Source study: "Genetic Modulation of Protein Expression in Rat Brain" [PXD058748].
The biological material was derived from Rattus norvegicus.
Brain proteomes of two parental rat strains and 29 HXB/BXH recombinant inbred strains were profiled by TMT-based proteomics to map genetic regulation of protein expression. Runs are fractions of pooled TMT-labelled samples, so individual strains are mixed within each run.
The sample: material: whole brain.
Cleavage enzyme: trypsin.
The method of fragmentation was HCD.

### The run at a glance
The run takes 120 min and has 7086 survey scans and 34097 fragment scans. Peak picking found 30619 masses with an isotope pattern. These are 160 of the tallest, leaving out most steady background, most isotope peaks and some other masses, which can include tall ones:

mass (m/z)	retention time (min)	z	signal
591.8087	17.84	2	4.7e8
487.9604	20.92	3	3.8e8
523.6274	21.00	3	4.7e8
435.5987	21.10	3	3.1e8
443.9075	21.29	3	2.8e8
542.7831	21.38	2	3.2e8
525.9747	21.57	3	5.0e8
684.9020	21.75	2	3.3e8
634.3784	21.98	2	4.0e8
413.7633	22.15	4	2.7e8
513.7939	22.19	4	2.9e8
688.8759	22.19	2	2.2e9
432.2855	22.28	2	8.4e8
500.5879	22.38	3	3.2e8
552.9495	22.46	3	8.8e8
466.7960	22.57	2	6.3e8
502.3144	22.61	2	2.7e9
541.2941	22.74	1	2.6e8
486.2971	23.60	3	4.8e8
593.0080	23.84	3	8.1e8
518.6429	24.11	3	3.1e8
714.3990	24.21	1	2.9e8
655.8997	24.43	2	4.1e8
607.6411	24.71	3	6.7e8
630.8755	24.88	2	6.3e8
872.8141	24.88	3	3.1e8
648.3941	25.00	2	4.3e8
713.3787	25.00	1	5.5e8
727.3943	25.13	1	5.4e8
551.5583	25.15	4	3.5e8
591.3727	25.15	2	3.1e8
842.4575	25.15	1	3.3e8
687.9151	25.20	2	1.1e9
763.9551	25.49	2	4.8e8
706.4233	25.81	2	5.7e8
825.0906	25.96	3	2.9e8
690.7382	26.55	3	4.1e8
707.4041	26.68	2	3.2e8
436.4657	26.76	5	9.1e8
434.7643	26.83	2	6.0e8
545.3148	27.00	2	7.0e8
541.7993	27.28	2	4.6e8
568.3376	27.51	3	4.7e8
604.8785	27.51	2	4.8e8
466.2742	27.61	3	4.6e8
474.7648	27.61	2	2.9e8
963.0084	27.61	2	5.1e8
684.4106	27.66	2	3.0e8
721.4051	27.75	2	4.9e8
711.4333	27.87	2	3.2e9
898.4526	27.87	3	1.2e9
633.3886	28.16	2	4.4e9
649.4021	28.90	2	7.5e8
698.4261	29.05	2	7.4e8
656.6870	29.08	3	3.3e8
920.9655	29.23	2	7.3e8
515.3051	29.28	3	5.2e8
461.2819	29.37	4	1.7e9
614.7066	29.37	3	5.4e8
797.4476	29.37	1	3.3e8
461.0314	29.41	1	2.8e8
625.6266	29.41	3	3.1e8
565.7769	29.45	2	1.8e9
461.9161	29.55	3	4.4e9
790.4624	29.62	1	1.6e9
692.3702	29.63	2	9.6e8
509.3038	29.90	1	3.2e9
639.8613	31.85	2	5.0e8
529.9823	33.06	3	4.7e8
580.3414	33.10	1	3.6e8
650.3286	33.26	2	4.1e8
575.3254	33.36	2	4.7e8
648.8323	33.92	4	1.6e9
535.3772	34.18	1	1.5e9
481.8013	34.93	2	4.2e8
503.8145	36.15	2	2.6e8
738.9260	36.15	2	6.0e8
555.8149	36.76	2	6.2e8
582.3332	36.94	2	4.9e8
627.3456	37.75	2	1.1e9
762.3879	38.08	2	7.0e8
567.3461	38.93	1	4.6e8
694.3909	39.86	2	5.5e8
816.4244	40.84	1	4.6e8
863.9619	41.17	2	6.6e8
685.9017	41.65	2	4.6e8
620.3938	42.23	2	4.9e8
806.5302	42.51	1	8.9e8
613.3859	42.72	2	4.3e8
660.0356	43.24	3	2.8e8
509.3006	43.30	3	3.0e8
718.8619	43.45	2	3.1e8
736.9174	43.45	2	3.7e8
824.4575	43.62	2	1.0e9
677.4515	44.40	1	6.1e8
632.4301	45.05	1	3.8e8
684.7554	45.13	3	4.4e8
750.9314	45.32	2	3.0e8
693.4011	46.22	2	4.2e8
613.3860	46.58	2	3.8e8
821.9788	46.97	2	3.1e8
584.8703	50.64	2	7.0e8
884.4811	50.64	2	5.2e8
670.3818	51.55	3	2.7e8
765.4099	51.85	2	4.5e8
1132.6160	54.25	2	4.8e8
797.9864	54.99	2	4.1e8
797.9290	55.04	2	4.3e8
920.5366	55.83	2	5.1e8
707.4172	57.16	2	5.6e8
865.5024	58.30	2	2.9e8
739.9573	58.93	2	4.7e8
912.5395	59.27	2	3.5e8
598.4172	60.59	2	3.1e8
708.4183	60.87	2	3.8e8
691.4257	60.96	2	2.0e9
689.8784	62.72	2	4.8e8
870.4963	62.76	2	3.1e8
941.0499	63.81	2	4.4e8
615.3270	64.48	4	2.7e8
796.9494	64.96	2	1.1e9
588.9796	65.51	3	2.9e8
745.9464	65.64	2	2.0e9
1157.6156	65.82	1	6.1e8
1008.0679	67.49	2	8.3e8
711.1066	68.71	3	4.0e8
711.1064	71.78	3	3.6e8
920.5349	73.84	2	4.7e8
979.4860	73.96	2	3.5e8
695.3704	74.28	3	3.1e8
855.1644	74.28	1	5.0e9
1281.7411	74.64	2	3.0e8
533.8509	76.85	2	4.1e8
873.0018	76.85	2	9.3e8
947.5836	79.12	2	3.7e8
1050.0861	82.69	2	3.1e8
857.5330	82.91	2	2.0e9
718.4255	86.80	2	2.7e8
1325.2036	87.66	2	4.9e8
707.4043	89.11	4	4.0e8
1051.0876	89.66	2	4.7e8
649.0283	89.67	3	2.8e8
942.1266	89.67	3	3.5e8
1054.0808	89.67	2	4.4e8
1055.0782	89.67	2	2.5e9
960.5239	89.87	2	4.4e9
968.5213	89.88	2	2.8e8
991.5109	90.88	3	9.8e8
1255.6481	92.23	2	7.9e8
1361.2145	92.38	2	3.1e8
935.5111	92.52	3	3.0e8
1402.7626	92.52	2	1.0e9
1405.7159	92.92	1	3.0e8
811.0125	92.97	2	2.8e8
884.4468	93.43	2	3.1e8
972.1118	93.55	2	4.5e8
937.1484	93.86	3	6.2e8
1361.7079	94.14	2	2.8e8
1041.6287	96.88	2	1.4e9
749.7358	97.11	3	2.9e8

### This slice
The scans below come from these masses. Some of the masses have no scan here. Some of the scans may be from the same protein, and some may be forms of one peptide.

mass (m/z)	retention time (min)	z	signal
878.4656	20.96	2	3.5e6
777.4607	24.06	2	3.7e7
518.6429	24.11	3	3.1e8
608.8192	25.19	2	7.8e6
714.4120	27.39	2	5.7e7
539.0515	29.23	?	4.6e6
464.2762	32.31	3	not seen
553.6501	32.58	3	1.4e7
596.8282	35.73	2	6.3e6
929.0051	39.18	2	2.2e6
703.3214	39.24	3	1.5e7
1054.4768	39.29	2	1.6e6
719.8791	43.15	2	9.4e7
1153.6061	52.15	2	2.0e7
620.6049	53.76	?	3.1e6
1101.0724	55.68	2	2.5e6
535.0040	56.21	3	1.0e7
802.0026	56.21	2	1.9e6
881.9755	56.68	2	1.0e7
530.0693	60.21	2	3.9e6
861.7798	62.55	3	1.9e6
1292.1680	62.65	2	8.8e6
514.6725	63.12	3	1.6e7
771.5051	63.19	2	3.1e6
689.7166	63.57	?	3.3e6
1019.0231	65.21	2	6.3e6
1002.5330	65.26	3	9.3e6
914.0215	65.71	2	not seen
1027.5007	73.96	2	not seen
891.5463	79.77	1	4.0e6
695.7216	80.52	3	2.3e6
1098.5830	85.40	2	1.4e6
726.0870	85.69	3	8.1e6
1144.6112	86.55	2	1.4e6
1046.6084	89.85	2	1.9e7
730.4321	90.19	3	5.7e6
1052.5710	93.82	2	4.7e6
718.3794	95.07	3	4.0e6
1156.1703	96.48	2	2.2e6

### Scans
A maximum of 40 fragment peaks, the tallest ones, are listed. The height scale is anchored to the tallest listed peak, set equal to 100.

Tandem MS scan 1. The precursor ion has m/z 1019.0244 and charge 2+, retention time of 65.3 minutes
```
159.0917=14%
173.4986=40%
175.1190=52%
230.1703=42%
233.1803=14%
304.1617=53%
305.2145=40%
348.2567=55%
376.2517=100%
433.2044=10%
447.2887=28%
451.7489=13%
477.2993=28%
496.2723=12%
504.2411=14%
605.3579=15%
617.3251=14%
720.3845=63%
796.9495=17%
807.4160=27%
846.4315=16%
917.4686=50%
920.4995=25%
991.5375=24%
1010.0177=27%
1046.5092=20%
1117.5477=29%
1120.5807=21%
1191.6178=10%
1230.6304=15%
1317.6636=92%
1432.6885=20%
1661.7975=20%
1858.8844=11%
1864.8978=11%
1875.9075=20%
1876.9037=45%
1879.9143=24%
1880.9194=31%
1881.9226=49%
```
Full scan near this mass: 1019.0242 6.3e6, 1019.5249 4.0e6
Likeliest peptide: (+304.21)-ATQDSLAEATQLAEER
How sure: 99%
Source protein: ATP-binding cassette sub-family B member 10, mitochondrial (Abcb10, Q5FVL8)
Peak identities:
175.1190 y1+
304.1617 y2+
305.2145 whole tag
348.2567 a1+
376.2517 b1+
433.2044 y3+
477.2993 b2+
504.2411 y4+
605.3579 b3+
617.3251 y5+
720.3845 b4+
807.4160 b5+
846.4315 y7+
917.4686 y8+
920.4995 b6+
991.5375 b7+
1010.0177 prec-H2O++
1046.5092 y9+
1117.5477 y10+
1120.5807 b8+
1191.6178 b9+
1230.6304 y11+
1317.6636 y12+
1432.6885 y13+
1661.7975 y15+

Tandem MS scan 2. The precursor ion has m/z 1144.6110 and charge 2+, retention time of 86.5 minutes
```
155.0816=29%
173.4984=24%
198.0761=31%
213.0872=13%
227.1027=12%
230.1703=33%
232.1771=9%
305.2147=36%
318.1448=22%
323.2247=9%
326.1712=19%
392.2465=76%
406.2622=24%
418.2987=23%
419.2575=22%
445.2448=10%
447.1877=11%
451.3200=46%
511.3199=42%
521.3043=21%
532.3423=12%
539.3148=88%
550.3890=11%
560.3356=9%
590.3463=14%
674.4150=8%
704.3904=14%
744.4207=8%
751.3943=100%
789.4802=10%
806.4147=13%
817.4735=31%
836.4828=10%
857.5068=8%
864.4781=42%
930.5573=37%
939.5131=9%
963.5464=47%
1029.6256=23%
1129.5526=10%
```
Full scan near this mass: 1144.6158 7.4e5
Likeliest peptide: (+304.21)-NIC(+57.02)NITTLDEEMVK(+304.21)
How sure: 90%
Source protein: Sacsin (Sacs, D4A1D3)
Peak identities:
305.2147 whole tag
419.2575 b1+
451.3200 y1+
532.3423 b2+
550.3890 y2+
806.4147 b4+
939.5131 y5+

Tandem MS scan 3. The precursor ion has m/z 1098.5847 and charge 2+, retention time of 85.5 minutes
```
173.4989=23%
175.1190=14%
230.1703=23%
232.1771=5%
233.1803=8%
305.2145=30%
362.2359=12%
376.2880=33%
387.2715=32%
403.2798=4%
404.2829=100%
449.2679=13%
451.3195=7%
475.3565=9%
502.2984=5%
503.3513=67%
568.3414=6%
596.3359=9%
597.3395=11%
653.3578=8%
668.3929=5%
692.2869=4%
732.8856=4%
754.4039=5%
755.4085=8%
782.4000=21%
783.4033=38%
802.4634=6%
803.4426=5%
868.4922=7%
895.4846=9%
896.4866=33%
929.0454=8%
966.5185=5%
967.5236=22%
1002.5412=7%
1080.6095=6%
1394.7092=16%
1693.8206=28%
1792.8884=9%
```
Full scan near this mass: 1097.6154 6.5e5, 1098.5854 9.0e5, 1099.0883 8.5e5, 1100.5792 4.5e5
Likeliest peptide: (+304.21)-VVPSDTYQAQAMVDIVR
How sure: 99%
Source protein: Metabotropic glutamate receptor 4 (Grm4, P31423)
Peak identities:
175.1190 y1+
305.2145 whole tag
376.2880 a1+
387.2715 y3+
404.2829 b1+
475.3565 a2+
502.2984 y4+
503.3513 b2+
692.2869 internal-PSDTYQ
802.4634 b5+
803.4426 y7+
1002.5412 y9+
1394.7092 y12+
1693.8206 y15+
1792.8884 y16+

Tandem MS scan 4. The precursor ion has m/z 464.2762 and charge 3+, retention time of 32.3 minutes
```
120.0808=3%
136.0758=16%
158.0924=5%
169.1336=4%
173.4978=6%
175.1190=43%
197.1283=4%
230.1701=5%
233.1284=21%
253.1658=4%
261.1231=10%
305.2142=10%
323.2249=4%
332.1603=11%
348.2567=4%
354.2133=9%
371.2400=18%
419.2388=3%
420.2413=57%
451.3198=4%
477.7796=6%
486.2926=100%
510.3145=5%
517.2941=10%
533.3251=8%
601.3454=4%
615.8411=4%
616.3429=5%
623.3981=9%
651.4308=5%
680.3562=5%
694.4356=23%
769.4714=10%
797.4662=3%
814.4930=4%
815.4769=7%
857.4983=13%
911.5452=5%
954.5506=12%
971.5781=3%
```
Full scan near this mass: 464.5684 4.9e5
Likeliest peptide: (+304.21)-DPYALRPVR
How sure: 98%
Source protein: Phosphorylase b kinase gamma catalytic chain, liver/testis isoform (Phkg2, P31325)
Peak identities:
136.0758 imm(Y)
158.0924 y1-NH3+
169.1336 internal-PV-CO
175.1190 y1+
197.1283 internal-PV
233.1284 internal-PY-CO
261.1231 internal-PY
305.2142 whole tag
332.1603 internal-PYA
354.2133 y3-NH3+
371.2400 y3+
420.2413 b1+
477.7796 y8-NH3++
486.2926 y8++
510.3145 y4-NH3+
517.2941 b2+
601.3454 internal-PYALR
623.3981 y5-NH3+
680.3562 b3+
694.4356 y6-NH3+
857.4983 y7-NH3+
954.5506 y8-NH3+
971.5781 y8+

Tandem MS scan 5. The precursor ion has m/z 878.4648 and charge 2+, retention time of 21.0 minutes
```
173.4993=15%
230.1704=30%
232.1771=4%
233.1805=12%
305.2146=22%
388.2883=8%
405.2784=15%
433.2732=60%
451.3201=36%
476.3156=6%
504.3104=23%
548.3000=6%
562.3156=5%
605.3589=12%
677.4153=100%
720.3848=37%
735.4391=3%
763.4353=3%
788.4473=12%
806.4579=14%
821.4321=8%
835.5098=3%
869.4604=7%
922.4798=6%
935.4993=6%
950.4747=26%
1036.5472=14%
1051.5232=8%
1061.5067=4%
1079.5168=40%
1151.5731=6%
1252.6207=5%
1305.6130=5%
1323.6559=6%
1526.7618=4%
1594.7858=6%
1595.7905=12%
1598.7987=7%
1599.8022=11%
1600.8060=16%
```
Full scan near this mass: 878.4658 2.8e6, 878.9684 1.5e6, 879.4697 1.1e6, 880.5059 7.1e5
Likeliest peptide: (+304.21)-QATDTEEPEK(+304.21)
How sure: 99%
Source protein: Neurabin-1 (Ppp1r9a, O35867)
Peak identities:
305.2146 whole tag
405.2784 a1+
433.2732 b1+
451.3201 y1+
476.3156 a2+
504.3104 b2+
605.3589 b3+
677.4153 y3+
720.3848 b4+
788.4473 y4-H2O+
806.4579 y4+
821.4321 b5+
869.4604 prec-H2O++
922.4798 a6+
935.4993 y5+
950.4747 b6+
1036.5472 y6+
1051.5232 a7+
1061.5067 b7-H2O+
1079.5168 b7+
1151.5731 y7+
1252.6207 y8+
1305.6130 b9+
1323.6559 y9+

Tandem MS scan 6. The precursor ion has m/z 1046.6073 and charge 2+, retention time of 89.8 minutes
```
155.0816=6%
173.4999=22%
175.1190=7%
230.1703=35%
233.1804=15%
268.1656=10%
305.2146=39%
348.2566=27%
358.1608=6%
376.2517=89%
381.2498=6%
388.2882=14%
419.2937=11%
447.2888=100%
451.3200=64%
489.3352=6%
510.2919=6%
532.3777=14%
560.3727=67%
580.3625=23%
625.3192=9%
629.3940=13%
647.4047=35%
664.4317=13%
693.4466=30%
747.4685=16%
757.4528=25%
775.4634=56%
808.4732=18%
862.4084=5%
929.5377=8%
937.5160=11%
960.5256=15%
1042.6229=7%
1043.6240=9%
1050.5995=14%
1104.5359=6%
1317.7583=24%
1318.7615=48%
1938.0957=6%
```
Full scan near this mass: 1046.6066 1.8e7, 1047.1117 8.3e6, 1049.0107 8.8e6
Likeliest peptide: (+304.21)-AAISQPGILEDLEK(+304.21)
How sure: 99%
Source protein: Lysophosphatidic acid phosphatase type 6 (Acp6, F6Q1U6)
Peak identities:
155.0816 internal-PG
268.1656 internal-PGI
305.2146 whole tag
348.2566 a1+
358.1608 internal-LED
376.2517 b1+
381.2498 internal-PGIL
419.2937 a2+
447.2888 b2+
451.3200 y1+
510.2919 internal-PGILE
532.3777 a3+
560.3727 b3+
580.3625 y2+
625.3192 internal-PGILED
629.3940 b4-H2O+
647.4047 b4+
693.4466 y3+
747.4685 a5+
757.4528 b5-H2O+
775.4634 b5+
808.4732 y4+
929.5377 b7+
937.5160 y5+
1042.6229 b8+
1043.6240 b8+ isotope
1050.5995 y6+
1317.7583 y9+

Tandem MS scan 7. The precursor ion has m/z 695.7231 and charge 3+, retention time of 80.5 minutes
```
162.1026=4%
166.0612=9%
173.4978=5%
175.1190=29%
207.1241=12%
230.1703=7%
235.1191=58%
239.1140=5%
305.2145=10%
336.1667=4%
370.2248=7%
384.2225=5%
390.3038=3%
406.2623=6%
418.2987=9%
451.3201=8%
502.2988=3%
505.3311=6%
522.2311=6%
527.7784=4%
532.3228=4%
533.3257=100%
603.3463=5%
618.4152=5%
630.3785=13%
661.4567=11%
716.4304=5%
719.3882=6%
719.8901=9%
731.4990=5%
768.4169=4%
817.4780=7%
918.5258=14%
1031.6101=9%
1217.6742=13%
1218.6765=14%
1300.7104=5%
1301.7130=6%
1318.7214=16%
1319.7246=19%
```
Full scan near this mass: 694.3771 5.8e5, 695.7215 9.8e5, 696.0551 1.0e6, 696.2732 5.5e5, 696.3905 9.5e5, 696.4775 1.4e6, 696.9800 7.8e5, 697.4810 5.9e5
Likeliest peptide: (+304.21)-LDPHTGELTTLTVLDR
How sure: 99%
Source protein: Protocadherin Fat 2 (Fat2, O88277)
Peak identities:
175.1190 y1+
207.1241 internal-PH-CO
235.1191 internal-PH
239.1140 internal-HT
305.2145 whole tag
336.1667 internal-PHT
384.2225 b4++
390.3038 a1+
418.2987 b1+
502.2988 y4+
505.3311 a2+
522.2311 internal-PHTGE
527.7784 b7++
533.3257 b2+
603.3463 y5+
630.3785 b3+
716.4304 y6+
719.3882 y13-H2O++
719.8901 y13-H2O++ isotope
817.4780 y7+
918.5258 y8+
1031.6101 y9+
1217.6742 y11+
1218.6765 y11+ isotope
1300.7104 y12-H2O+
1301.7130 y12-H2O+ isotope
1318.7214 y12+
1319.7246 y12+ isotope

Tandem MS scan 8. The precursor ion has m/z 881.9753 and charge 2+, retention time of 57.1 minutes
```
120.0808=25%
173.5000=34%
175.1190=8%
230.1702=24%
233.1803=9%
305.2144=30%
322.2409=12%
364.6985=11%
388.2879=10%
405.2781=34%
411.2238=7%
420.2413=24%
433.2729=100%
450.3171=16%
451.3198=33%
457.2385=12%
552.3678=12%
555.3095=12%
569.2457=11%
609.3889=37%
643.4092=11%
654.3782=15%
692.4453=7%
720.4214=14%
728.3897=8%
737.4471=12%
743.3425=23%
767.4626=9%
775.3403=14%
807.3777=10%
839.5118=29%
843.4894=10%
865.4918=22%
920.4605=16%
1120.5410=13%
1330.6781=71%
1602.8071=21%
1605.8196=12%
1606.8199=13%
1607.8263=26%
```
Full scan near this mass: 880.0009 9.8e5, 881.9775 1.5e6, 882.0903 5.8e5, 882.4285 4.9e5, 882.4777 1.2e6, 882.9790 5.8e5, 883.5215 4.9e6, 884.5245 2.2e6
Likeliest peptide: (+304.21)-QPIAEIGQIC(+57.02)SSR
How sure: 90%
Source protein: Cysteine desulfurase (Nfs1, Q99P39)
Peak identities:
175.1190 y1+
305.2144 whole tag
405.2781 a1+
411.2238 internal-PIAE
433.2729 b1+
643.4092 b3+
807.3777 y7+
843.4894 b5+
920.4605 y8+
1120.5410 y10+
1330.6781 y12+

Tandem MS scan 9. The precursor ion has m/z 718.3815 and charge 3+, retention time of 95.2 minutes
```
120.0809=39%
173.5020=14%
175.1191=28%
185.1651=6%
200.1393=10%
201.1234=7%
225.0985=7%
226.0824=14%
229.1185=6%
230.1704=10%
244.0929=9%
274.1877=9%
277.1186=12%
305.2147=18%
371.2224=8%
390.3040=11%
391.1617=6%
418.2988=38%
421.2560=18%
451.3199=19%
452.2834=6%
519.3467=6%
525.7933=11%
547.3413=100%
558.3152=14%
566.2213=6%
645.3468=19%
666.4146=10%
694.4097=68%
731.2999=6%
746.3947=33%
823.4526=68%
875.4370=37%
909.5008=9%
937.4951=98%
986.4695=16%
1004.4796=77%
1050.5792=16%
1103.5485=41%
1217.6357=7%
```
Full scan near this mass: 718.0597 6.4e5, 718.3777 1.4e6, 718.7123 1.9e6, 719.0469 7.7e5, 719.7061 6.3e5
Likeliest peptide: (+304.21)-LEFENLVEETSHFVR
How sure: 99%
Source protein: Glypican 6 (Gpc6, A0ABK0M181)
Peak identities:
120.0809 imm(F)
175.1191 y1+
201.1234 internal-VE-CO
225.0985 internal-SH
226.0824 internal-EN-H2O
229.1185 internal-VE
244.0929 internal-EN
274.1877 y2+
277.1186 internal-EF
305.2147 whole tag
390.3040 a1+
391.1617 internal-FEN
418.2988 b1+
421.2560 y3+
519.3467 a2+
547.3413 b2+
558.3152 y4+
645.3468 y5+
666.4146 a3+
694.4097 b3+
746.3947 y6+
823.4526 b4+
875.4370 y7+
909.5008 a5+
937.4951 b5+
986.4695 y8-H2O+
1004.4796 y8+
1050.5792 b6+
1103.5485 y9+

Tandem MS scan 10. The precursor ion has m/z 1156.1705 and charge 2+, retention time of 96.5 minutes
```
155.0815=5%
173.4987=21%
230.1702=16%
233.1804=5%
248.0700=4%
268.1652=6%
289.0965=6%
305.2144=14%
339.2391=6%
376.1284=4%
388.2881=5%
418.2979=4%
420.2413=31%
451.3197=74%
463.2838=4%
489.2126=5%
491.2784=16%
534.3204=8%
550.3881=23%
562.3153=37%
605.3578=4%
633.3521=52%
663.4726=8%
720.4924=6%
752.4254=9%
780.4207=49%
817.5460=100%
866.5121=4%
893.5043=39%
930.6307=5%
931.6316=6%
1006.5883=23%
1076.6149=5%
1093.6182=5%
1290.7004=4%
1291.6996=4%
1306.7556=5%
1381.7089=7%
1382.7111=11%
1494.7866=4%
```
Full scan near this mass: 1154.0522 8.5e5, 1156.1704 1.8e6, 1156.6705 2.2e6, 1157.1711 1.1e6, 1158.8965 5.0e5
Likeliest peptide: (+304.21)-DAAAFLLSC(+57.02)QIPGLVK(+304.21)
How sure: 99%
Source protein: Clustered mitochondria protein homolog (Cluh, A0A0U1RRV5)
Peak identities:
155.0815 internal-PG
248.0700 internal-SC(+57.02)
268.1652 internal-IPG
289.0965 internal-C(+57.02)Q
305.2144 whole tag
376.1284 internal-SC(+57.02)Q
420.2413 b1+
451.3197 y1+
463.2838 a2+
489.2126 internal-LSC(+57.02)Q
491.2784 b2+
534.3204 a3+
550.3881 y2+
562.3153 b3+
605.3578 a4+
633.3521 b4+
663.4726 y3+
720.4924 y4+
752.4254 a5+
780.4207 b5+
817.5460 y5+
866.5121 y13-H2O++
893.5043 b6+
930.6307 y6+
1006.5883 b7+
1093.6182 b8+
1381.7089 b10+
1382.7111 b10+ isotope
1494.7866 b11+

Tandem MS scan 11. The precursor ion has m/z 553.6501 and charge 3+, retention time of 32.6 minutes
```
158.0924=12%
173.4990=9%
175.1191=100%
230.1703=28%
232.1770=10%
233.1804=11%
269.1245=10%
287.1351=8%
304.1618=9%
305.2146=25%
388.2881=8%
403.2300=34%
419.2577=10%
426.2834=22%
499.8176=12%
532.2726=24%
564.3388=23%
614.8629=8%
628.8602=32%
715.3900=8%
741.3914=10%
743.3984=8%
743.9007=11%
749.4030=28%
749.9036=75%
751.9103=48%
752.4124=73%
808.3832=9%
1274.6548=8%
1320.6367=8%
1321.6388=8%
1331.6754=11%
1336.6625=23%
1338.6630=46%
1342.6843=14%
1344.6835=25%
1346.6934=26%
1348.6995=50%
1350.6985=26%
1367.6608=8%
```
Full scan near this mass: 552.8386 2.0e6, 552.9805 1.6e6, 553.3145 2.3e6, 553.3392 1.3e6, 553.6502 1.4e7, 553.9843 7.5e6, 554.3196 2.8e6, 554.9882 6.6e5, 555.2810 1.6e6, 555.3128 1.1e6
Likeliest peptide: (+304.21)-NK(+304.21)FEEVER
How sure: 99%
Source protein: Glucosidase 2 subunit beta (Prkcsh, F7EM53)
Peak identities:
158.0924 y1-NH3+
175.1191 y1+
287.1351 y2-NH3+
304.1618 y2+
305.2146 whole tag
403.2300 y3+
419.2577 b1+
426.2834 b2++
499.8176 b3++
532.2726 y4+
564.3388 b4++
628.8602 b5++
808.3832 y6+

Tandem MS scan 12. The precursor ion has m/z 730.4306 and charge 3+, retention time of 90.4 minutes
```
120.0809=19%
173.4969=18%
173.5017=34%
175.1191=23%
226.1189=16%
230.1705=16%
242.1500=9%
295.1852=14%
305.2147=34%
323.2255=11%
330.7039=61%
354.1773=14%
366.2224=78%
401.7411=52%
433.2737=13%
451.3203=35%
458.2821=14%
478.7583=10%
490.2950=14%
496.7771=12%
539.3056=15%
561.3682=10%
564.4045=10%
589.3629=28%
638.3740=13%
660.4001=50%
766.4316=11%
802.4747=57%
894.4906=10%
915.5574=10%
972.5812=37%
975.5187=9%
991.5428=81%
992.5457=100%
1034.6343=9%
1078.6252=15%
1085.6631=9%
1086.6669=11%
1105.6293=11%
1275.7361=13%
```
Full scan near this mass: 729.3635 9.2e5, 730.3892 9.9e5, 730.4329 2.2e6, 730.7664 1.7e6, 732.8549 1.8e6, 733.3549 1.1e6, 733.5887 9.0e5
Likeliest peptide: (+304.21)-QGVAAALGLLPQQVHINR
How sure: 99%
Source protein: Receptor-type tyrosine-protein phosphatase R (Ptprr, O08617)
Peak identities:
175.1191 y1+
242.1500 internal-VAA
305.2147 whole tag
354.1773 internal-PQQ
433.2737 b1+
490.2950 b2+
539.3056 y4+
561.3682 a3+
589.3629 b3+
638.3740 y5+
660.4001 b4+
766.4316 y6+
802.4747 b6+
894.4906 y7+
915.5574 b7+
972.5812 b8+
991.5428 y8+
992.5457 y8+ isotope
1085.6631 b9+
1086.6669 b9+ isotope

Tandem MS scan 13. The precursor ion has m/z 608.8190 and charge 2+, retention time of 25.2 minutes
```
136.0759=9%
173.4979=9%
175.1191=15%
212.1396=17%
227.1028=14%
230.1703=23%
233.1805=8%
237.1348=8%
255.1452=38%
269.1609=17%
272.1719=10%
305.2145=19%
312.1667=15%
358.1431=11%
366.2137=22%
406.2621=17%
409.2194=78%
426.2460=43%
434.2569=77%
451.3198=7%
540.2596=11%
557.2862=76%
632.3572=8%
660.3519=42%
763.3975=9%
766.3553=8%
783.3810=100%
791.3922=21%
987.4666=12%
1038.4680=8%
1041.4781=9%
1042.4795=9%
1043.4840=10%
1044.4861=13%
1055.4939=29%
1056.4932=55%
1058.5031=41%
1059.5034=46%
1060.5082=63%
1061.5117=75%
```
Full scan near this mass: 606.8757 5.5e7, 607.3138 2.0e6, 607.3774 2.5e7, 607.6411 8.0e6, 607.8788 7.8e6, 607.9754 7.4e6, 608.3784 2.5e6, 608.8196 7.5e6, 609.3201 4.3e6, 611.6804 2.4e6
Likeliest peptide: (+304.21)-EPEMPGPR
How sure: 99%
Source protein: Protein DEK (Dek, Q6AXS3)
Peak identities:
175.1191 y1+
227.1028 internal-PE
255.1452 y2-NH3+
272.1719 y2+
305.2145 whole tag
312.1667 y3-NH3+
358.1431 internal-PEM
406.2621 a1+
409.2194 y4-NH3+
426.2460 y4+
434.2569 b1+
540.2596 y5-NH3+
557.2862 y5+
632.3572 a3+
660.3519 b3+
763.3975 a4+
766.3553 y7-NH3+
783.3810 y7+
791.3922 b4+

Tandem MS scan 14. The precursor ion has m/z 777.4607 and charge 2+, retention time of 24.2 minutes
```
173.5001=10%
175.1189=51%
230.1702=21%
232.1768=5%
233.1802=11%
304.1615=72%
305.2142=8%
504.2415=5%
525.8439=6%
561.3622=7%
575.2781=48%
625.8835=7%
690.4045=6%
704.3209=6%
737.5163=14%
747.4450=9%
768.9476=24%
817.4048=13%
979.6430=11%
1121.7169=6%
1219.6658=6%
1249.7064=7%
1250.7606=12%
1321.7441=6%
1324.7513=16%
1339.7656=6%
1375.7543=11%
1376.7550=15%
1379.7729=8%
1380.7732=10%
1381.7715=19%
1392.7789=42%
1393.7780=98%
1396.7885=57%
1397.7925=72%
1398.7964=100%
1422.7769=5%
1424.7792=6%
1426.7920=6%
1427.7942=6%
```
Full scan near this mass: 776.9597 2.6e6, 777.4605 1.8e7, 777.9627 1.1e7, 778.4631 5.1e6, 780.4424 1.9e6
Likeliest peptide: (+304.21)-K(+304.21)LEAAEER
How sure: 99%
Source protein: Stathmin-4 (Stmn4, P63043) (or a close relative)
Peak identities:
175.1189 y1+
304.1615 y2+
305.2142 whole tag
504.2415 y4+
525.8439 b4++
561.3622 b5++
575.2781 y5+
625.8835 b6++
690.4045 b7++
704.3209 y6+
737.5163 b1+
768.9476 prec-NH3++
817.4048 y7+
979.6430 b3+
1121.7169 b5+
1250.7606 b6+

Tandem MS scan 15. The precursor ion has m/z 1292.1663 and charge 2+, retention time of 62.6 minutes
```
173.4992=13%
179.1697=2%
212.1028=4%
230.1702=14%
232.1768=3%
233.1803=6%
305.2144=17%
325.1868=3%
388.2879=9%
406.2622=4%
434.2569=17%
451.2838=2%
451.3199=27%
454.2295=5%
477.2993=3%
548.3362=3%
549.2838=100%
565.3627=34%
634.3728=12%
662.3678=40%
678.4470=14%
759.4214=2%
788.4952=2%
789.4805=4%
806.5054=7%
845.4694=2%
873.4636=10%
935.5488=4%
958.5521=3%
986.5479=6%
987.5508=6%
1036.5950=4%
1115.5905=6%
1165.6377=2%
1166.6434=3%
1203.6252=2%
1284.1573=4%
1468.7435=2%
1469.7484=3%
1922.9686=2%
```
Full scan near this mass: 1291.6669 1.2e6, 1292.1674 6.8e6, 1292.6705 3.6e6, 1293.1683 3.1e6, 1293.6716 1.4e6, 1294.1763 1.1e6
Likeliest peptide: (+304.21)-EDLPNLESSEETEQINK(+304.21)
How sure: 99%
Source protein: Vacuolar protein sorting-associated protein 35 (Vps35, A0A8I6AI89)
Peak identities:
212.1028 internal-PN
305.2144 whole tag
325.1868 internal-LPN
406.2622 a1+
434.2569 b1+
451.3199 y1+
454.2295 internal-PNLE
548.3362 y2-NH3+
549.2838 b2+
565.3627 y2+
634.3728 a3+
662.3678 b3+
678.4470 y3+
759.4214 b4+
788.4952 y4-H2O+
789.4805 y4-NH3+
806.5054 y4+
845.4694 a5+
873.4636 b5+
935.5488 y5+
958.5521 a6+
986.5479 b6+
987.5508 b6+ isotope
1036.5950 y6+
1115.5905 b7+
1165.6377 y7+
1166.6434 y7+ isotope
1468.7435 y10+
1469.7484 y10+ isotope

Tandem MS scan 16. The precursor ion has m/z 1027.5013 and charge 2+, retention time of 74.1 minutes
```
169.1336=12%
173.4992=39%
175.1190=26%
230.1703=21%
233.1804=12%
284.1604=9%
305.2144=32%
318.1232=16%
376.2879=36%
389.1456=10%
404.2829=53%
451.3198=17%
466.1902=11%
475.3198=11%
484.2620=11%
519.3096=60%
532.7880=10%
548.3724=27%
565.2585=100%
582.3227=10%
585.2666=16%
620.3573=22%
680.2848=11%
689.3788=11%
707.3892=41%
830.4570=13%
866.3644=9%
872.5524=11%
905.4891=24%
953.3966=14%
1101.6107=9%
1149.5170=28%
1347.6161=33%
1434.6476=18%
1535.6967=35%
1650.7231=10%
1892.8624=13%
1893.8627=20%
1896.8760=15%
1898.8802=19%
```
Likeliest peptide: (+304.21)-VDTSPTPVSWDVMC(+57.02)R
How sure: 99%
Source protein: NADH dehydrogenase [ubiquinone] 1 beta subcomplex subunit 8, mitochondrial (Ndufb8, B2RYS8)
Peak identities:
175.1190 y1+
284.1604 internal-PVS
305.2144 whole tag
318.1232 y2-NH3+
376.2879 a1+
389.1456 internal-SWD
404.2829 b1+
466.1902 y3+
519.3096 b2+
565.2585 y4+
585.2666 internal-PVSWD
620.3573 b3+
680.2848 y5+
689.3788 b4-H2O+
707.3892 b4+
866.3644 y6+
905.4891 b6+
953.3966 y7+
1101.6107 b8+
1149.5170 y9+
1347.6161 y11+
1434.6476 y12+
1535.6967 y13+
1650.7231 y14+

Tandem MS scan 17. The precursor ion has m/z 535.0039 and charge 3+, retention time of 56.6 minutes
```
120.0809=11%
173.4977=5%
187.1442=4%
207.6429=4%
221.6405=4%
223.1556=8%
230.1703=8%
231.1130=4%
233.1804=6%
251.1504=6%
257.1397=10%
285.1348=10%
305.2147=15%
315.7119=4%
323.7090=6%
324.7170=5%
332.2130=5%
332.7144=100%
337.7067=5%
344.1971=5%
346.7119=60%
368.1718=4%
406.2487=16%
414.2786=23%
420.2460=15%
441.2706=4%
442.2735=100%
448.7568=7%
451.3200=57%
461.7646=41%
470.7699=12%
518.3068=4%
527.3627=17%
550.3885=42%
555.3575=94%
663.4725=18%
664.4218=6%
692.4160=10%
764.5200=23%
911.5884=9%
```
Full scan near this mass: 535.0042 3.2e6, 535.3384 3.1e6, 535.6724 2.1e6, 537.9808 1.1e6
Likeliest peptide: (+304.21)-HLHFTLVK(+304.21)
How sure: 99%
Source protein: Glycogen phosphorylase, brain form (Pygb, P53534) (or a close relative)
Peak identities:
120.0809 imm(F)
221.6405 b1++
223.1556 internal-LH-CO
251.1504 internal-LH
257.1397 internal-HF-CO
285.1348 internal-HF
305.2147 whole tag
337.7067 b3-H2O++
346.7119 b3++
414.2786 a1+
420.2460 b4++
442.2735 b1+
451.3200 y1+
461.7646 b5-H2O++
470.7699 b5++
518.3068 b6-H2O++
527.3627 a2+
550.3885 y2+
555.3575 b2+
663.4725 y3+
664.4218 a3+
692.4160 b3+
764.5200 y4+
911.5884 y5+

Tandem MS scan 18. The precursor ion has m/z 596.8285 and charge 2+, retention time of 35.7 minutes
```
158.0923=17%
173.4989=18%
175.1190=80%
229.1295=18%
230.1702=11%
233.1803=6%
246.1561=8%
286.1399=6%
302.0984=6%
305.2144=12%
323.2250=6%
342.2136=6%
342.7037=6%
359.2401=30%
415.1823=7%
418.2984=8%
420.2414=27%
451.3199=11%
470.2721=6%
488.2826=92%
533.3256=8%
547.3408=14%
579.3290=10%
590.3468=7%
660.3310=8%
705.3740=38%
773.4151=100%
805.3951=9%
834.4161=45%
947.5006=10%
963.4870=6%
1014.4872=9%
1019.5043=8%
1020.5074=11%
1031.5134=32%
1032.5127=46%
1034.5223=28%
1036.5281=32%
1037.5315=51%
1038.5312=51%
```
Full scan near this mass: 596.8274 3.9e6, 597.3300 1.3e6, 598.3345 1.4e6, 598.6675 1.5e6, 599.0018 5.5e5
Likeliest peptide: (+304.21)-DLGDELAR
How sure: 99%
Source protein: Misato mitochondrial distribution and morphology regulator 1 (Msto1, A0A8I6AIT8)
Peak identities:
158.0923 y1-NH3+
175.1190 y1+
229.1295 y2-NH3+
246.1561 y2+
286.1399 internal-LGD
302.0984 internal-GDE
305.2144 whole tag
342.2136 y3-NH3+
359.2401 y3+
415.1823 internal-LGDE
420.2414 b1+
470.2721 y4-H2O+
488.2826 y4+
533.3256 b2+
590.3468 b3+
660.3310 y6+
705.3740 b4+
773.4151 y7+
834.4161 b5+
947.5006 b6+

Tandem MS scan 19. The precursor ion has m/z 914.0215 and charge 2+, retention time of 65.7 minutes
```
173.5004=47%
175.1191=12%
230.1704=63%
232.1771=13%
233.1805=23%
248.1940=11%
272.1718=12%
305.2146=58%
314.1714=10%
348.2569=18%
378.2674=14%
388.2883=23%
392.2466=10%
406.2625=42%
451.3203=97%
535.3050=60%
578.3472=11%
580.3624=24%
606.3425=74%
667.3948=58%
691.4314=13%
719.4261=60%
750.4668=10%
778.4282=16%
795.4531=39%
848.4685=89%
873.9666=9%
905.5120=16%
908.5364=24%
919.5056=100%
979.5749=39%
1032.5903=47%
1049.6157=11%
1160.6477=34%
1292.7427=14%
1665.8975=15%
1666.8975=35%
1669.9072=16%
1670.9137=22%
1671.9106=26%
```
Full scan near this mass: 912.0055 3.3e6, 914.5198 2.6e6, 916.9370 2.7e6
Likeliest peptide: (+304.21)-TEALEALQSEK(+304.21)
How sure: 99%
Source protein: Golgin subfamily A member 5 (Golga5, Q3ZU82)
Peak identities:
305.2146 whole tag
314.1714 internal-EAL
378.2674 a1+
406.2625 b1+
451.3203 y1+
535.3050 b2+
578.3472 a3+
580.3624 y2+
606.3425 b3+
667.3948 y3+
691.4314 a4+
719.4261 b4+
778.4282 y4-NH3+
795.4531 y4+
848.4685 b5+
905.5120 prec-NH3++
908.5364 y5+
919.5056 b6+
979.5749 y6+
1032.5903 b7+
1160.6477 b8+
1292.7427 y9+

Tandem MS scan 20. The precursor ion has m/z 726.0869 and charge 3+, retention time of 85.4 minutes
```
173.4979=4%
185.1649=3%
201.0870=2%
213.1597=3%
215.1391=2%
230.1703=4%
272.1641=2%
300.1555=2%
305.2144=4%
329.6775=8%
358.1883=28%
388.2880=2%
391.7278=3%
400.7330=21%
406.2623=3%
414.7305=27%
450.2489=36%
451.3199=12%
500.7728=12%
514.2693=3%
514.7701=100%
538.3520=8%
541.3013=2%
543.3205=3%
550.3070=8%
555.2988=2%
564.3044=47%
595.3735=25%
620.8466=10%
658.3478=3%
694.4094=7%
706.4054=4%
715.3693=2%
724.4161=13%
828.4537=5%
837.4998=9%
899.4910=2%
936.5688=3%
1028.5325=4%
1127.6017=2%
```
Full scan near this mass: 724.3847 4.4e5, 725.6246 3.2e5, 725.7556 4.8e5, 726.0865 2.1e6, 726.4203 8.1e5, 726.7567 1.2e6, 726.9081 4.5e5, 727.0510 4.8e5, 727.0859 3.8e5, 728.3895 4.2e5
Likeliest peptide: (+304.21)-THDGLAEVLVLEGSK(+304.21)
How sure: 99%
Source protein: APC membrane recruitment protein 2 (Amer2, A0A0G2JWK6)
Peak identities:
185.1649 internal-VL-CO
201.0870 internal-AE
213.1597 internal-VL
272.1641 b2++
300.1555 internal-AEV
305.2144 whole tag
329.6775 b3++
358.1883 b4++
406.2623 b1+
414.7305 b5++
450.2489 b6++
451.3199 y1+
514.7701 b7++
538.3520 y2+
543.3205 b2+
555.2988 b8-H2O++
564.3044 b8++
595.3735 y3+
620.8466 b9++
658.3478 b3+
706.4054 y4-H2O+
715.3693 b4+
724.4161 y4+
828.4537 b5+
837.4998 y5+
899.4910 b6+
936.5688 y6+
1028.5325 b7+
1127.6017 b8+

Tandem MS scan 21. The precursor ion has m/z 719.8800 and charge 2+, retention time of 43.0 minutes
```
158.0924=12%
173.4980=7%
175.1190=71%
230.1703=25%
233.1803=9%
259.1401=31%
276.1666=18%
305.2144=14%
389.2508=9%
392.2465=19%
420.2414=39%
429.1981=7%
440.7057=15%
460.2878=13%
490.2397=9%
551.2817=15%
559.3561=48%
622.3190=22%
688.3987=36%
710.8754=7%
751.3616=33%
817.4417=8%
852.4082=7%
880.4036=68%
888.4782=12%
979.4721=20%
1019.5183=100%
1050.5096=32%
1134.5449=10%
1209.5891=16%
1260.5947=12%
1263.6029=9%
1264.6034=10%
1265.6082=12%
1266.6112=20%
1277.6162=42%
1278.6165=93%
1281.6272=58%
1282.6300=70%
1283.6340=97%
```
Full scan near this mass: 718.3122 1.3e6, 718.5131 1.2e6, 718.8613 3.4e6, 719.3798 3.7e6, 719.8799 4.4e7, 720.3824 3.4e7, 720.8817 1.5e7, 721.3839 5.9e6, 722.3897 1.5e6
Likeliest peptide: (+304.21)-DMAEEVAITR
How sure: 99%
Source protein: 2-oxoglutarate dehydrogenase complex component E1 (Ogdh, Q5XI78)
Peak identities:
158.0924 y1-NH3+
175.1190 y1+
259.1401 y2-NH3+
276.1666 y2+
305.2144 whole tag
389.2508 y3+
392.2465 a1+
420.2414 b1+
429.1981 internal-AEEV
460.2878 y4+
551.2817 b2+
559.3561 y5+
622.3190 b3+
688.3987 y6+
710.8754 prec-H2O++
751.3616 b4+
817.4417 y7+
852.4082 a5+
880.4036 b5+
888.4782 y8+
979.4721 b6+
1019.5183 y9+
1050.5096 b7+

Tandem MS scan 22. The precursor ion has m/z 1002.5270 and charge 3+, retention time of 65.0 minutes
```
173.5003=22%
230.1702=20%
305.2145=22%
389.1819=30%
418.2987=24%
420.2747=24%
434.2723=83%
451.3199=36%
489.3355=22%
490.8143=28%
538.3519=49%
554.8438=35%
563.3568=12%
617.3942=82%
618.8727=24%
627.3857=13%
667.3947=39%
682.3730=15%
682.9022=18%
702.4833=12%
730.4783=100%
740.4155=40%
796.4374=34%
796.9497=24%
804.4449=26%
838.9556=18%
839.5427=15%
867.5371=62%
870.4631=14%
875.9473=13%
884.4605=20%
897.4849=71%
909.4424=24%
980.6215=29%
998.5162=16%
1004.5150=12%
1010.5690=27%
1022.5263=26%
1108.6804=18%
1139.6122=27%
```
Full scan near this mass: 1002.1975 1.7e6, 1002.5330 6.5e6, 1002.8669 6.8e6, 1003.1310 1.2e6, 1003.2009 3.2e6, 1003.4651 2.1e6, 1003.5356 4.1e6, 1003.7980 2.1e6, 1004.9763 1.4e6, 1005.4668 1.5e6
Likeliest peptide: (+304.21)-LAQIHIQQQDQC(+57.02)VEITEESK(+304.21)
How sure: 90%
Source protein: Dynactin 3-like 1 (Dctn3l1, A0ABK0LUS4)
Peak identities:
305.2145 whole tag
418.2987 b1+
434.2723 b5++
451.3199 y1+
489.3355 b2+
490.8143 b6++
538.3519 y2+
554.8438 b7++
617.3942 b3+
618.8727 b8++
667.3947 y3+
682.9022 b9++
702.4833 a4+
730.4783 b4+
740.4155 b10++
796.4374 y4+
804.4449 b11++
839.5427 a5+
867.5371 b5+
875.9473 b12-NH3++
884.4605 b12++
897.4849 y5+
980.6215 b6+
998.5162 b14++
1010.5690 y6+
1108.6804 b7+
1139.6122 y7+

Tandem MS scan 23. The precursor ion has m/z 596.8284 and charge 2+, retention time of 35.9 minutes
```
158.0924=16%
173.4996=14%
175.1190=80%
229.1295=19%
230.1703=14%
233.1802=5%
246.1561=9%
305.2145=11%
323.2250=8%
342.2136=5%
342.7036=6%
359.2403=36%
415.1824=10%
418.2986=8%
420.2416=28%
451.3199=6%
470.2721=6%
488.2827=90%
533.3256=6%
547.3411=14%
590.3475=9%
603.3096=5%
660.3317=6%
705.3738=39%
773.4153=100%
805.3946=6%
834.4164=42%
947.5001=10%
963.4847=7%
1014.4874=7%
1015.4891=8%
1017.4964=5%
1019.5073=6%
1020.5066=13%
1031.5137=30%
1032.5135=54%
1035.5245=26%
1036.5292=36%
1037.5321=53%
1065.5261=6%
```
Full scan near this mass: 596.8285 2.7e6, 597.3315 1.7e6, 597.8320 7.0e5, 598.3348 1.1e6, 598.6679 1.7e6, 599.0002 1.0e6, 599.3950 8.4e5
Same precursor as scan 18 and at about the same time. Recurring here: that scan's b5+, b6+, y1+, y2+, y3+, y4+, y6+ and y7+.
Likeliest peptide: (+304.21)-DLGDELAR
How sure: 99%
Source protein: Misato mitochondrial distribution and morphology regulator 1 (Msto1, A0A8I6AIT8)
Peak identities:
158.0924 y1-NH3+
175.1190 y1+
229.1295 y2-NH3+
246.1561 y2+
305.2145 whole tag
342.2136 y3-NH3+
359.2403 y3+
415.1824 internal-LGDE
420.2416 b1+
470.2721 y4-H2O+
488.2827 y4+
533.3256 b2+
590.3475 b3+
603.3096 y5+
660.3317 y6+
705.3738 b4+
773.4153 y7+
834.4164 b5+
947.5001 b6+

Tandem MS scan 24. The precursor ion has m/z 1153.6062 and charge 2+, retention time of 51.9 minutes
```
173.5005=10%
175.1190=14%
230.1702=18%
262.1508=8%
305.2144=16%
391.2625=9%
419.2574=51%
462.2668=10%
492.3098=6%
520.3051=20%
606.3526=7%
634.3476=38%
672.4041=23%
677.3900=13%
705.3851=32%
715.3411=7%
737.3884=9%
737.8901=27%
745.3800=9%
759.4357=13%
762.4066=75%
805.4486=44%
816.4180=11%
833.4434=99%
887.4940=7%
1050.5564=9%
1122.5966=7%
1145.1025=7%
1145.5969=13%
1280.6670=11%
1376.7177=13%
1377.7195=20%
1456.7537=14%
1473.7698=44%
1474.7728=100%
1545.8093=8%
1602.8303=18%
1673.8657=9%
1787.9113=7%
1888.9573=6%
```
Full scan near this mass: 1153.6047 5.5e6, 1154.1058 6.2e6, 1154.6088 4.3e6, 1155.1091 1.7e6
Likeliest peptide: (+304.21)-NTNAGAPPGTAYQSPLSLSR
How sure: 99%
Source protein: 2-oxoglutarate dehydrogenase complex component E1 (Ogdh, Q5XI78)
Peak identities:
175.1190 y1+
262.1508 y2+
305.2144 whole tag
391.2625 a1+
419.2574 b1+
462.2668 y4+
492.3098 a2+
520.3051 b2+
606.3526 a3+
634.3476 b3+
672.4041 y6+
677.3900 a4+
705.3851 b4+
737.3884 y14++
745.3800 b5-NH3+
759.4357 y7+
762.4066 b5+
805.4486 a6+
816.4180 b6-NH3+
833.4434 b6+
887.4940 y8+
1050.5564 y9+
1145.1025 prec-NH3++
1145.5969 prec-NH3++ isotope
1376.7177 y13+
1377.7195 y13+ isotope
1456.7537 y14-NH3+
1473.7698 y14+

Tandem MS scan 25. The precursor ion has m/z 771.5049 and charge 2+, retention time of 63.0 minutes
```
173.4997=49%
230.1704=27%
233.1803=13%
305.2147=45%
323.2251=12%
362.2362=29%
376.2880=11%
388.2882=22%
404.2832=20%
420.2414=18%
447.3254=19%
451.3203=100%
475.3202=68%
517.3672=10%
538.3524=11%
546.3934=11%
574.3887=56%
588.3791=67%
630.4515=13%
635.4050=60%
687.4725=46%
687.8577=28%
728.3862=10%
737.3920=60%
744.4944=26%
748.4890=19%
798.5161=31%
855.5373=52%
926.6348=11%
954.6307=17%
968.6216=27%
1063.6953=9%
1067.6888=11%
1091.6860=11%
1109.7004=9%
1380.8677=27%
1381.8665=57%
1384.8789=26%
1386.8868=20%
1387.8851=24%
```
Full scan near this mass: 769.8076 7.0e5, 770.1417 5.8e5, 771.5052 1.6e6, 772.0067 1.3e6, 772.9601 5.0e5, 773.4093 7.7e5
Likeliest peptide: (+304.21)-GLVLGPIHK(+304.21)
How sure: 99%
Source protein: Amino acid transporter heavy chain SLC3A2 (Slc3a2, Q794F9)
Peak identities:
305.2147 whole tag
362.2362 b1+
447.3254 a2+
451.3203 y1+
475.3202 b2+
546.3934 a3+
574.3887 b3+
588.3791 y2+
687.4725 b4+
744.4944 b5+
798.5161 y4+
855.5373 y5+
926.6348 a7+
954.6307 b7+
968.6216 y6+
1063.6953 a8+
1067.6888 y7+
1091.6860 b8+

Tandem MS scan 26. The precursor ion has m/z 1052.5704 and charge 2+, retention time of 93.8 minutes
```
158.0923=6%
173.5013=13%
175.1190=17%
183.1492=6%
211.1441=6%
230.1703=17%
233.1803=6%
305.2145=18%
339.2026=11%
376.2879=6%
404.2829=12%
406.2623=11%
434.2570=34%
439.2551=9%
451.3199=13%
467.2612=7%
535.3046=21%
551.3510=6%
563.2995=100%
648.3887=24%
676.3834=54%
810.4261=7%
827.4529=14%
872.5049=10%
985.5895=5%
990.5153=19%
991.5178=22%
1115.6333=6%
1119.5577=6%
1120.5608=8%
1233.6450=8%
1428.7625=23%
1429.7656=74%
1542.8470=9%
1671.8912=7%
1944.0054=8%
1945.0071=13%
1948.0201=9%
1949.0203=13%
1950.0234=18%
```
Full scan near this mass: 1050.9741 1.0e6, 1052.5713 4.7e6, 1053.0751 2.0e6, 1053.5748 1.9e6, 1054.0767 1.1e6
Likeliest peptide: (+304.21)-EEIPVLEYPLQQWR
How sure: 99%
Source protein: Peroxisomal acyl-coenzyme A oxidase 3 (Acox3, Q63448)
Peak identities:
158.0923 y1-NH3+
175.1190 y1+
183.1492 internal-IP-CO
211.1441 internal-IP
305.2145 whole tag
339.2026 internal-PLQ
406.2623 a1+
434.2570 b1+
439.2551 internal-EIPV
467.2612 internal-PLQQ
535.3046 a2+
563.2995 b2+
648.3887 a3+
676.3834 b3+
810.4261 y6-NH3+
827.4529 y6+
872.5049 b5+
985.5895 b6+
990.5153 y7+
991.5178 y7+ isotope
1119.5577 y8+
1120.5608 y8+ isotope
1428.7625 y11+

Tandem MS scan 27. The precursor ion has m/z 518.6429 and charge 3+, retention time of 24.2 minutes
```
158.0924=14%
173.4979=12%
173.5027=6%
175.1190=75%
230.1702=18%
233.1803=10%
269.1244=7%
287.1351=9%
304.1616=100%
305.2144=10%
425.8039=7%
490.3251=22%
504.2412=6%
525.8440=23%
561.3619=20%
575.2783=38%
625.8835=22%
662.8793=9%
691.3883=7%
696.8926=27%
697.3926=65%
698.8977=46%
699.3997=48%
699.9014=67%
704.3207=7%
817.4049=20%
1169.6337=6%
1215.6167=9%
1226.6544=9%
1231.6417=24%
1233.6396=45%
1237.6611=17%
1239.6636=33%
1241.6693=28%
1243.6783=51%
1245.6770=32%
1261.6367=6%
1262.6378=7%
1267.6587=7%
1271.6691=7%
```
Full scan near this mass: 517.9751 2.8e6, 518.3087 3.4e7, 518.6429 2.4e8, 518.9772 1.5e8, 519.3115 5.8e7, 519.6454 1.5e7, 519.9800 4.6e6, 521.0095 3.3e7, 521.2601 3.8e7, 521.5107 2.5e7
The same neutral mass as scan 14, in a different charge state and at about the same time. The peaks in common include scan 14's b5++, b6++, y1+, y2+, y4+, y5+, y6+ and y7+.
Likeliest peptide: (+304.21)-K(+304.21)LEAAEER
How sure: 99%
Source protein: Stathmin-4 (Stmn4, P63043) (or a close relative)
Peak identities:
158.0924 y1-NH3+
175.1190 y1+
287.1351 y2-NH3+
304.1616 y2+
305.2144 whole tag
425.8039 b2++
490.3251 b3++
504.2412 y4+
525.8440 b4++
561.3619 b5++
575.2783 y5+
625.8835 b6++
704.3207 y6+
817.4049 y7+

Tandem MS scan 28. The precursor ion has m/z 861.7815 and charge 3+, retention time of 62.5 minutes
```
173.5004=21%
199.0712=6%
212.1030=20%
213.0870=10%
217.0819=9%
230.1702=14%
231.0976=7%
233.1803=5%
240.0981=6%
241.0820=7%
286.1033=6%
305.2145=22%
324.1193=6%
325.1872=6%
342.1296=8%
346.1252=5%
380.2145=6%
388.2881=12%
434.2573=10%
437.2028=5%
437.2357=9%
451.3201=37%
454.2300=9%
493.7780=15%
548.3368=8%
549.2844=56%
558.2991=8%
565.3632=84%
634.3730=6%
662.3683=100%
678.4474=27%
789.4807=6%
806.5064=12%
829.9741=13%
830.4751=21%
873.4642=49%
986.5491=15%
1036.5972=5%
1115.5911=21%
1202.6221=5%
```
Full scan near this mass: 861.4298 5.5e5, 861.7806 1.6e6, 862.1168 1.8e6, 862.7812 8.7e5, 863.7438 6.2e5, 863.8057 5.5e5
Same neutral mass as scan 15, at another charge and at about the same time. Shared peaks include scan 15's b5+, b6+, b7+, y1+, y2+, y3+, y4+ and y6+.
Likeliest peptide: (+304.21)-EDLPNLESSEETEQINK(+304.21)
How sure: 99%
Source protein: Vacuolar protein sorting-associated protein 35 (Vps35, A0A8I6AI89)
Peak identities:
199.0712 internal-ES-H2O
212.1030 internal-PN
213.0870 internal-ET-H2O
217.0819 internal-ES
231.0976 internal-ET
305.2145 whole tag
325.1872 internal-LPN
346.1252 internal-SEE
434.2573 b1+
451.3201 y1+
454.2300 internal-PNLE
548.3368 y2-NH3+
549.2844 b2+
565.3632 y2+
634.3730 a3+
662.3683 b3+
678.4474 y3+
789.4807 y4-NH3+
806.5064 y4+
873.4642 b5+
986.5491 b6+
1036.5972 y6+
1115.5911 b7+
1202.6221 b8+

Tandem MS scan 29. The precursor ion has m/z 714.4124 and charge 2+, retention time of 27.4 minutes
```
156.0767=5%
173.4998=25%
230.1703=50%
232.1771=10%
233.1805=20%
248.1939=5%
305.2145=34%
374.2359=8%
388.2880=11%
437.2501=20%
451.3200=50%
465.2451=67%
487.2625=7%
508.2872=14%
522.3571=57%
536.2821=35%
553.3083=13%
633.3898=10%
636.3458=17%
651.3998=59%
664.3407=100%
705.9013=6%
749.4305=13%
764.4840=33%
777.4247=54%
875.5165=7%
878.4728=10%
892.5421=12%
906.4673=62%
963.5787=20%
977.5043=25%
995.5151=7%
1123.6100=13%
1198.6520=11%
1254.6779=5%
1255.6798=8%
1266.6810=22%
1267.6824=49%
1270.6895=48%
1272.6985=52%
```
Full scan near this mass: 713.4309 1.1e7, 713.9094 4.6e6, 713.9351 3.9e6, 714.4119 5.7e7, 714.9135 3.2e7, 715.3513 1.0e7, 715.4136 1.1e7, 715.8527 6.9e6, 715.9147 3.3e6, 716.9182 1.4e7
Likeliest peptide: (+304.21)-C(+57.02)AQIEAK(+304.21)
How sure: 99%
Source protein: RCG48740, isoform CRA_b (Nap1l1, A6IGG8)
Peak identities:
305.2145 whole tag
374.2359 y4-NH3++
437.2501 a1+
451.3200 y1+
465.2451 b1+
508.2872 a2+
522.3571 y2+
536.2821 b2+
633.3898 y3-H2O+
636.3458 a3+
651.3998 y3+
664.3407 b3+
705.9013 prec-NH3++
749.4305 a4+
764.4840 y4+
777.4247 b4+
875.5165 y5-NH3+
878.4728 a5+
892.5421 y5+
906.4673 b5+
963.5787 y6+
977.5043 b6+

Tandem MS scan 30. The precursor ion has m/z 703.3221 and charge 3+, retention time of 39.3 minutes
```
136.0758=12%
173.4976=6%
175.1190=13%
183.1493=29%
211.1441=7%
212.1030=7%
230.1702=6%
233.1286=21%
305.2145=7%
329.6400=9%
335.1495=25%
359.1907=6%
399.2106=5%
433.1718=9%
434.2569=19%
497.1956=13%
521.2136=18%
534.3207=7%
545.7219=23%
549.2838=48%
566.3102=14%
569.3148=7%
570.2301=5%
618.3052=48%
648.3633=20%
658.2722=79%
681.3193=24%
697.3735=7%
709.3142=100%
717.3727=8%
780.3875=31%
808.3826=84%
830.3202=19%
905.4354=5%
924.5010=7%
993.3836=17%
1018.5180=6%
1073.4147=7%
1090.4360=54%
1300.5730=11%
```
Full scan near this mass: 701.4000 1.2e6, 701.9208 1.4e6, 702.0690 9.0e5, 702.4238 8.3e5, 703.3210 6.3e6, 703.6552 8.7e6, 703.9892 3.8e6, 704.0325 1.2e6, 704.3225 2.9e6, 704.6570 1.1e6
Likeliest peptide: (+304.21)-EDC(+57.02)VPLPYGDHGEC(+57.02)R
How sure: 99%
Source protein: T-kininogen 2 (P08932)
Peak identities:
136.0758 imm(Y)
175.1190 y1+
183.1493 internal-PL-CO
211.1441 internal-PL
305.2145 whole tag
329.6400 y5++
335.1495 y2+
433.1718 internal-PYGD
434.2569 b1+
497.1956 y8++
521.2136 y4+
545.7219 y9++
549.2838 b2+
570.2301 internal-PYGDH
658.2722 y5+
681.3193 a3+
709.3142 b3+
780.3875 a4+
808.3826 b4+
830.3202 y7+
905.4354 b5+
993.3836 y8+
1018.5180 b6+
1073.4147 y9-NH3+
1090.4360 y9+
1300.5730 y11+

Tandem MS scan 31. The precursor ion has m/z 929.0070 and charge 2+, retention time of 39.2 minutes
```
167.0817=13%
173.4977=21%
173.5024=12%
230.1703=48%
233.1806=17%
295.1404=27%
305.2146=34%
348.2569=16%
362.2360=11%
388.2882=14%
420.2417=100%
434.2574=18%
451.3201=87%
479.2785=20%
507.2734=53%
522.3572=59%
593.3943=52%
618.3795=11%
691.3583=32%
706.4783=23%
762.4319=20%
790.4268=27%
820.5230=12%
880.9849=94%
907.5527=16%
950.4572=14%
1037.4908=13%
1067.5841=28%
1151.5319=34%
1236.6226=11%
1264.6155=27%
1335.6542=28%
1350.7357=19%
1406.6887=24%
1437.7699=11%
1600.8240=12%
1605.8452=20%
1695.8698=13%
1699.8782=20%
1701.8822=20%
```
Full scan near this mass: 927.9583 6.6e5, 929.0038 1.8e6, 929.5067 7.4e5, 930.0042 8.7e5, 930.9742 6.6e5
Likeliest peptide: (+304.21)-DSPSVC(+57.02)SNLAAK(+304.21)
How sure: 99%
Source protein: Zinc finger CCCH-type containing 7B (Zc3h7b, A0ABK0L6W0)
Peak identities:
305.2146 whole tag
420.2417 b1+
451.3201 y1+
479.2785 a2+
507.2734 b2+
522.3572 y2+
593.3943 y3+
691.3583 b4+
706.4783 y4+
762.4319 a5+
790.4268 b5+
820.5230 y5+
907.5527 y6+
950.4572 b6+
1037.4908 b7+
1067.5841 y7+
1151.5319 b8+
1236.6226 a9+
1264.6155 b9+
1335.6542 b10+
1350.7357 y10+
1406.6887 b11+
1437.7699 y11+

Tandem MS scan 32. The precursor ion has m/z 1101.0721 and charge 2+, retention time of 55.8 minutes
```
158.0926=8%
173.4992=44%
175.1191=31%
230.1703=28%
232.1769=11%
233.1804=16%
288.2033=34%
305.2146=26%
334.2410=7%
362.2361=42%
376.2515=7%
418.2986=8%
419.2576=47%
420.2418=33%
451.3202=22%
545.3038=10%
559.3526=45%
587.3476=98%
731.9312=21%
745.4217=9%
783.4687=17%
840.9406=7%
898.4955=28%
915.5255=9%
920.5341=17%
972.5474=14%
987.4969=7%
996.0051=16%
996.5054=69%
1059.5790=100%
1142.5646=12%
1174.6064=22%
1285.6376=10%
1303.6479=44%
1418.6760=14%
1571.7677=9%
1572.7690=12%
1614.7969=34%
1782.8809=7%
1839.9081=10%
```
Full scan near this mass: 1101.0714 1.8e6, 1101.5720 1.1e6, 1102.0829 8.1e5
Likeliest peptide: (+304.21)-GGPAPVDEDSGGLTVQELR
How sure: 99%
Source protein: RING-type E3 ubiquitin transferase (Zfp598, D3ZR64)
Peak identities:
158.0926 y1-NH3+
175.1191 y1+
288.2033 y2+
305.2146 whole tag
334.2410 a1+
362.2361 b1+
419.2576 b2+
545.3038 y4+
559.3526 a4+
587.3476 b4+
745.4217 y6+
783.4687 b6+
898.4955 b7+
915.5255 y8+
972.5474 y9+
1059.5790 y10+
1142.5646 b9+
1174.6064 y11+
1285.6376 y12-H2O+
1303.6479 y12+
1418.6760 y13+
1614.7969 y15+
1782.8809 y17+
1839.9081 y18+

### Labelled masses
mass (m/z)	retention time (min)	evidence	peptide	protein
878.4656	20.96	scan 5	(+304.21)-QATDTEEPEK(+304.21)	Ppp1r9a
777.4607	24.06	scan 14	(+304.21)-K(+304.21)LEAAEER	Stmn4 (or a close relative)
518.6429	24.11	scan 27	(+304.21)-K(+304.21)LEAAEER	Stmn4 (or a close relative)
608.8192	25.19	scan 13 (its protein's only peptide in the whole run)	(+304.21)-EPEMPGPR	Dek (rests on one peptide)
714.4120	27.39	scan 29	(+304.21)-C(+57.02)AQIEAK(+304.21)	Nap1l1
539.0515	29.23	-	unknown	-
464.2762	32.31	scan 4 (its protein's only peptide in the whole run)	(+304.21)-DPYALRPVR	Phkg2 (rests on one peptide)
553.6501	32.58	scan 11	(+304.21)-NK(+304.21)FEEVER	Prkcsh
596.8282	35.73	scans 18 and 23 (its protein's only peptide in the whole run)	(+304.21)-DLGDELAR	Msto1 (rests on one peptide)
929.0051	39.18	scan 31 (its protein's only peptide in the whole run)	(+304.21)-DSPSVC(+57.02)SNLAAK(+304.21)	Zc3h7b (rests on one peptide)
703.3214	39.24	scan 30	(+304.21)-EDC(+57.02)VPLPYGDHGEC(+57.02)R	T-kininogen 2 (P08932)
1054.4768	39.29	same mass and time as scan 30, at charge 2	(+304.21)-EDC(+57.02)VPLPYGDHGEC(+57.02)R	T-kininogen 2 (P08932)
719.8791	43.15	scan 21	(+304.21)-DMAEEVAITR	Ogdh
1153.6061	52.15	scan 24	(+304.21)-NTNAGAPPGTAYQSPLSLSR	Ogdh
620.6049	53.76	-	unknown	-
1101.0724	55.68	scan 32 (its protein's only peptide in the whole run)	(+304.21)-GGPAPVDEDSGGLTVQELR	Zfp598 (rests on one peptide)
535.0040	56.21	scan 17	(+304.21)-HLHFTLVK(+304.21)	Pygb (or a close relative)
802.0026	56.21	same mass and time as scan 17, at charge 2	(+304.21)-HLHFTLVK(+304.21)	Pygb (or a close relative)
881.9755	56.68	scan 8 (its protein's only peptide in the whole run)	(+304.21)-QPIAEIGQIC(+57.02)SSR	Nfs1 (rests on one peptide)
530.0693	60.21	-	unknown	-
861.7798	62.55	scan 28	(+304.21)-EDLPNLESSEETEQINK(+304.21)	Vps35
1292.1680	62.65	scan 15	(+304.21)-EDLPNLESSEETEQINK(+304.21)	Vps35
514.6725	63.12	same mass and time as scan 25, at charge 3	(+304.21)-GLVLGPIHK(+304.21)	Slc3a2
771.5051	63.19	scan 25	(+304.21)-GLVLGPIHK(+304.21)	Slc3a2
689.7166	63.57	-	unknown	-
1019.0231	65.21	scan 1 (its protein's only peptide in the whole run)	(+304.21)-ATQDSLAEATQLAEER	Abcb10 (rests on one peptide)
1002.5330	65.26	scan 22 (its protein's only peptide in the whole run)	(+304.21)-LAQIHIQQQDQC(+57.02)VEITEESK(+304.21)	Dctn3l1 (rests on one peptide)
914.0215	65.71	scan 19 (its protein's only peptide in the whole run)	(+304.21)-TEALEALQSEK(+304.21)	Golga5 (rests on one peptide)
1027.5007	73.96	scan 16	(+304.21)-VDTSPTPVSWDVMC(+57.02)R	Ndufb8
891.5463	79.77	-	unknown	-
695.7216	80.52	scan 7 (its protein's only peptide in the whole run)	(+304.21)-LDPHTGELTTLTVLDR	Fat2 (rests on one peptide)
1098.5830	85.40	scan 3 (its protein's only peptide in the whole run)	(+304.21)-VVPSDTYQAQAMVDIVR	Grm4 (rests on one peptide)
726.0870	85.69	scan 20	(+304.21)-THDGLAEVLVLEGSK(+304.21)	Amer2
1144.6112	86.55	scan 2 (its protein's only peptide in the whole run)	(+304.21)-NIC(+57.02)NITTLDEEMVK(+304.21)	Sacs (rests on one peptide)
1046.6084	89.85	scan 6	(+304.21)-AAISQPGILEDLEK(+304.21)	Acp6
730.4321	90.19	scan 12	(+304.21)-QGVAAALGLLPQQVHINR	Ptprr
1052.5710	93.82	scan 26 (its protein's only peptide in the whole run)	(+304.21)-EEIPVLEYPLQQWR	Acox3 (rests on one peptide)
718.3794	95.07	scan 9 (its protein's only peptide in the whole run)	(+304.21)-LEFENLVEETSHFVR	Gpc6 (rests on one peptide)
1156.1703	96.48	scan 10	(+304.21)-DAAAFLLSC(+57.02)QIPGLVK(+304.21)	Cluh

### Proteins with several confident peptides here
- Scans 21 and 24: 2 peptides of 2-oxoglutarate dehydrogenase complex component E1 (Ogdh, Q5XI78). These scans cover residues 82-101 and 920-929 of its 1023 residues.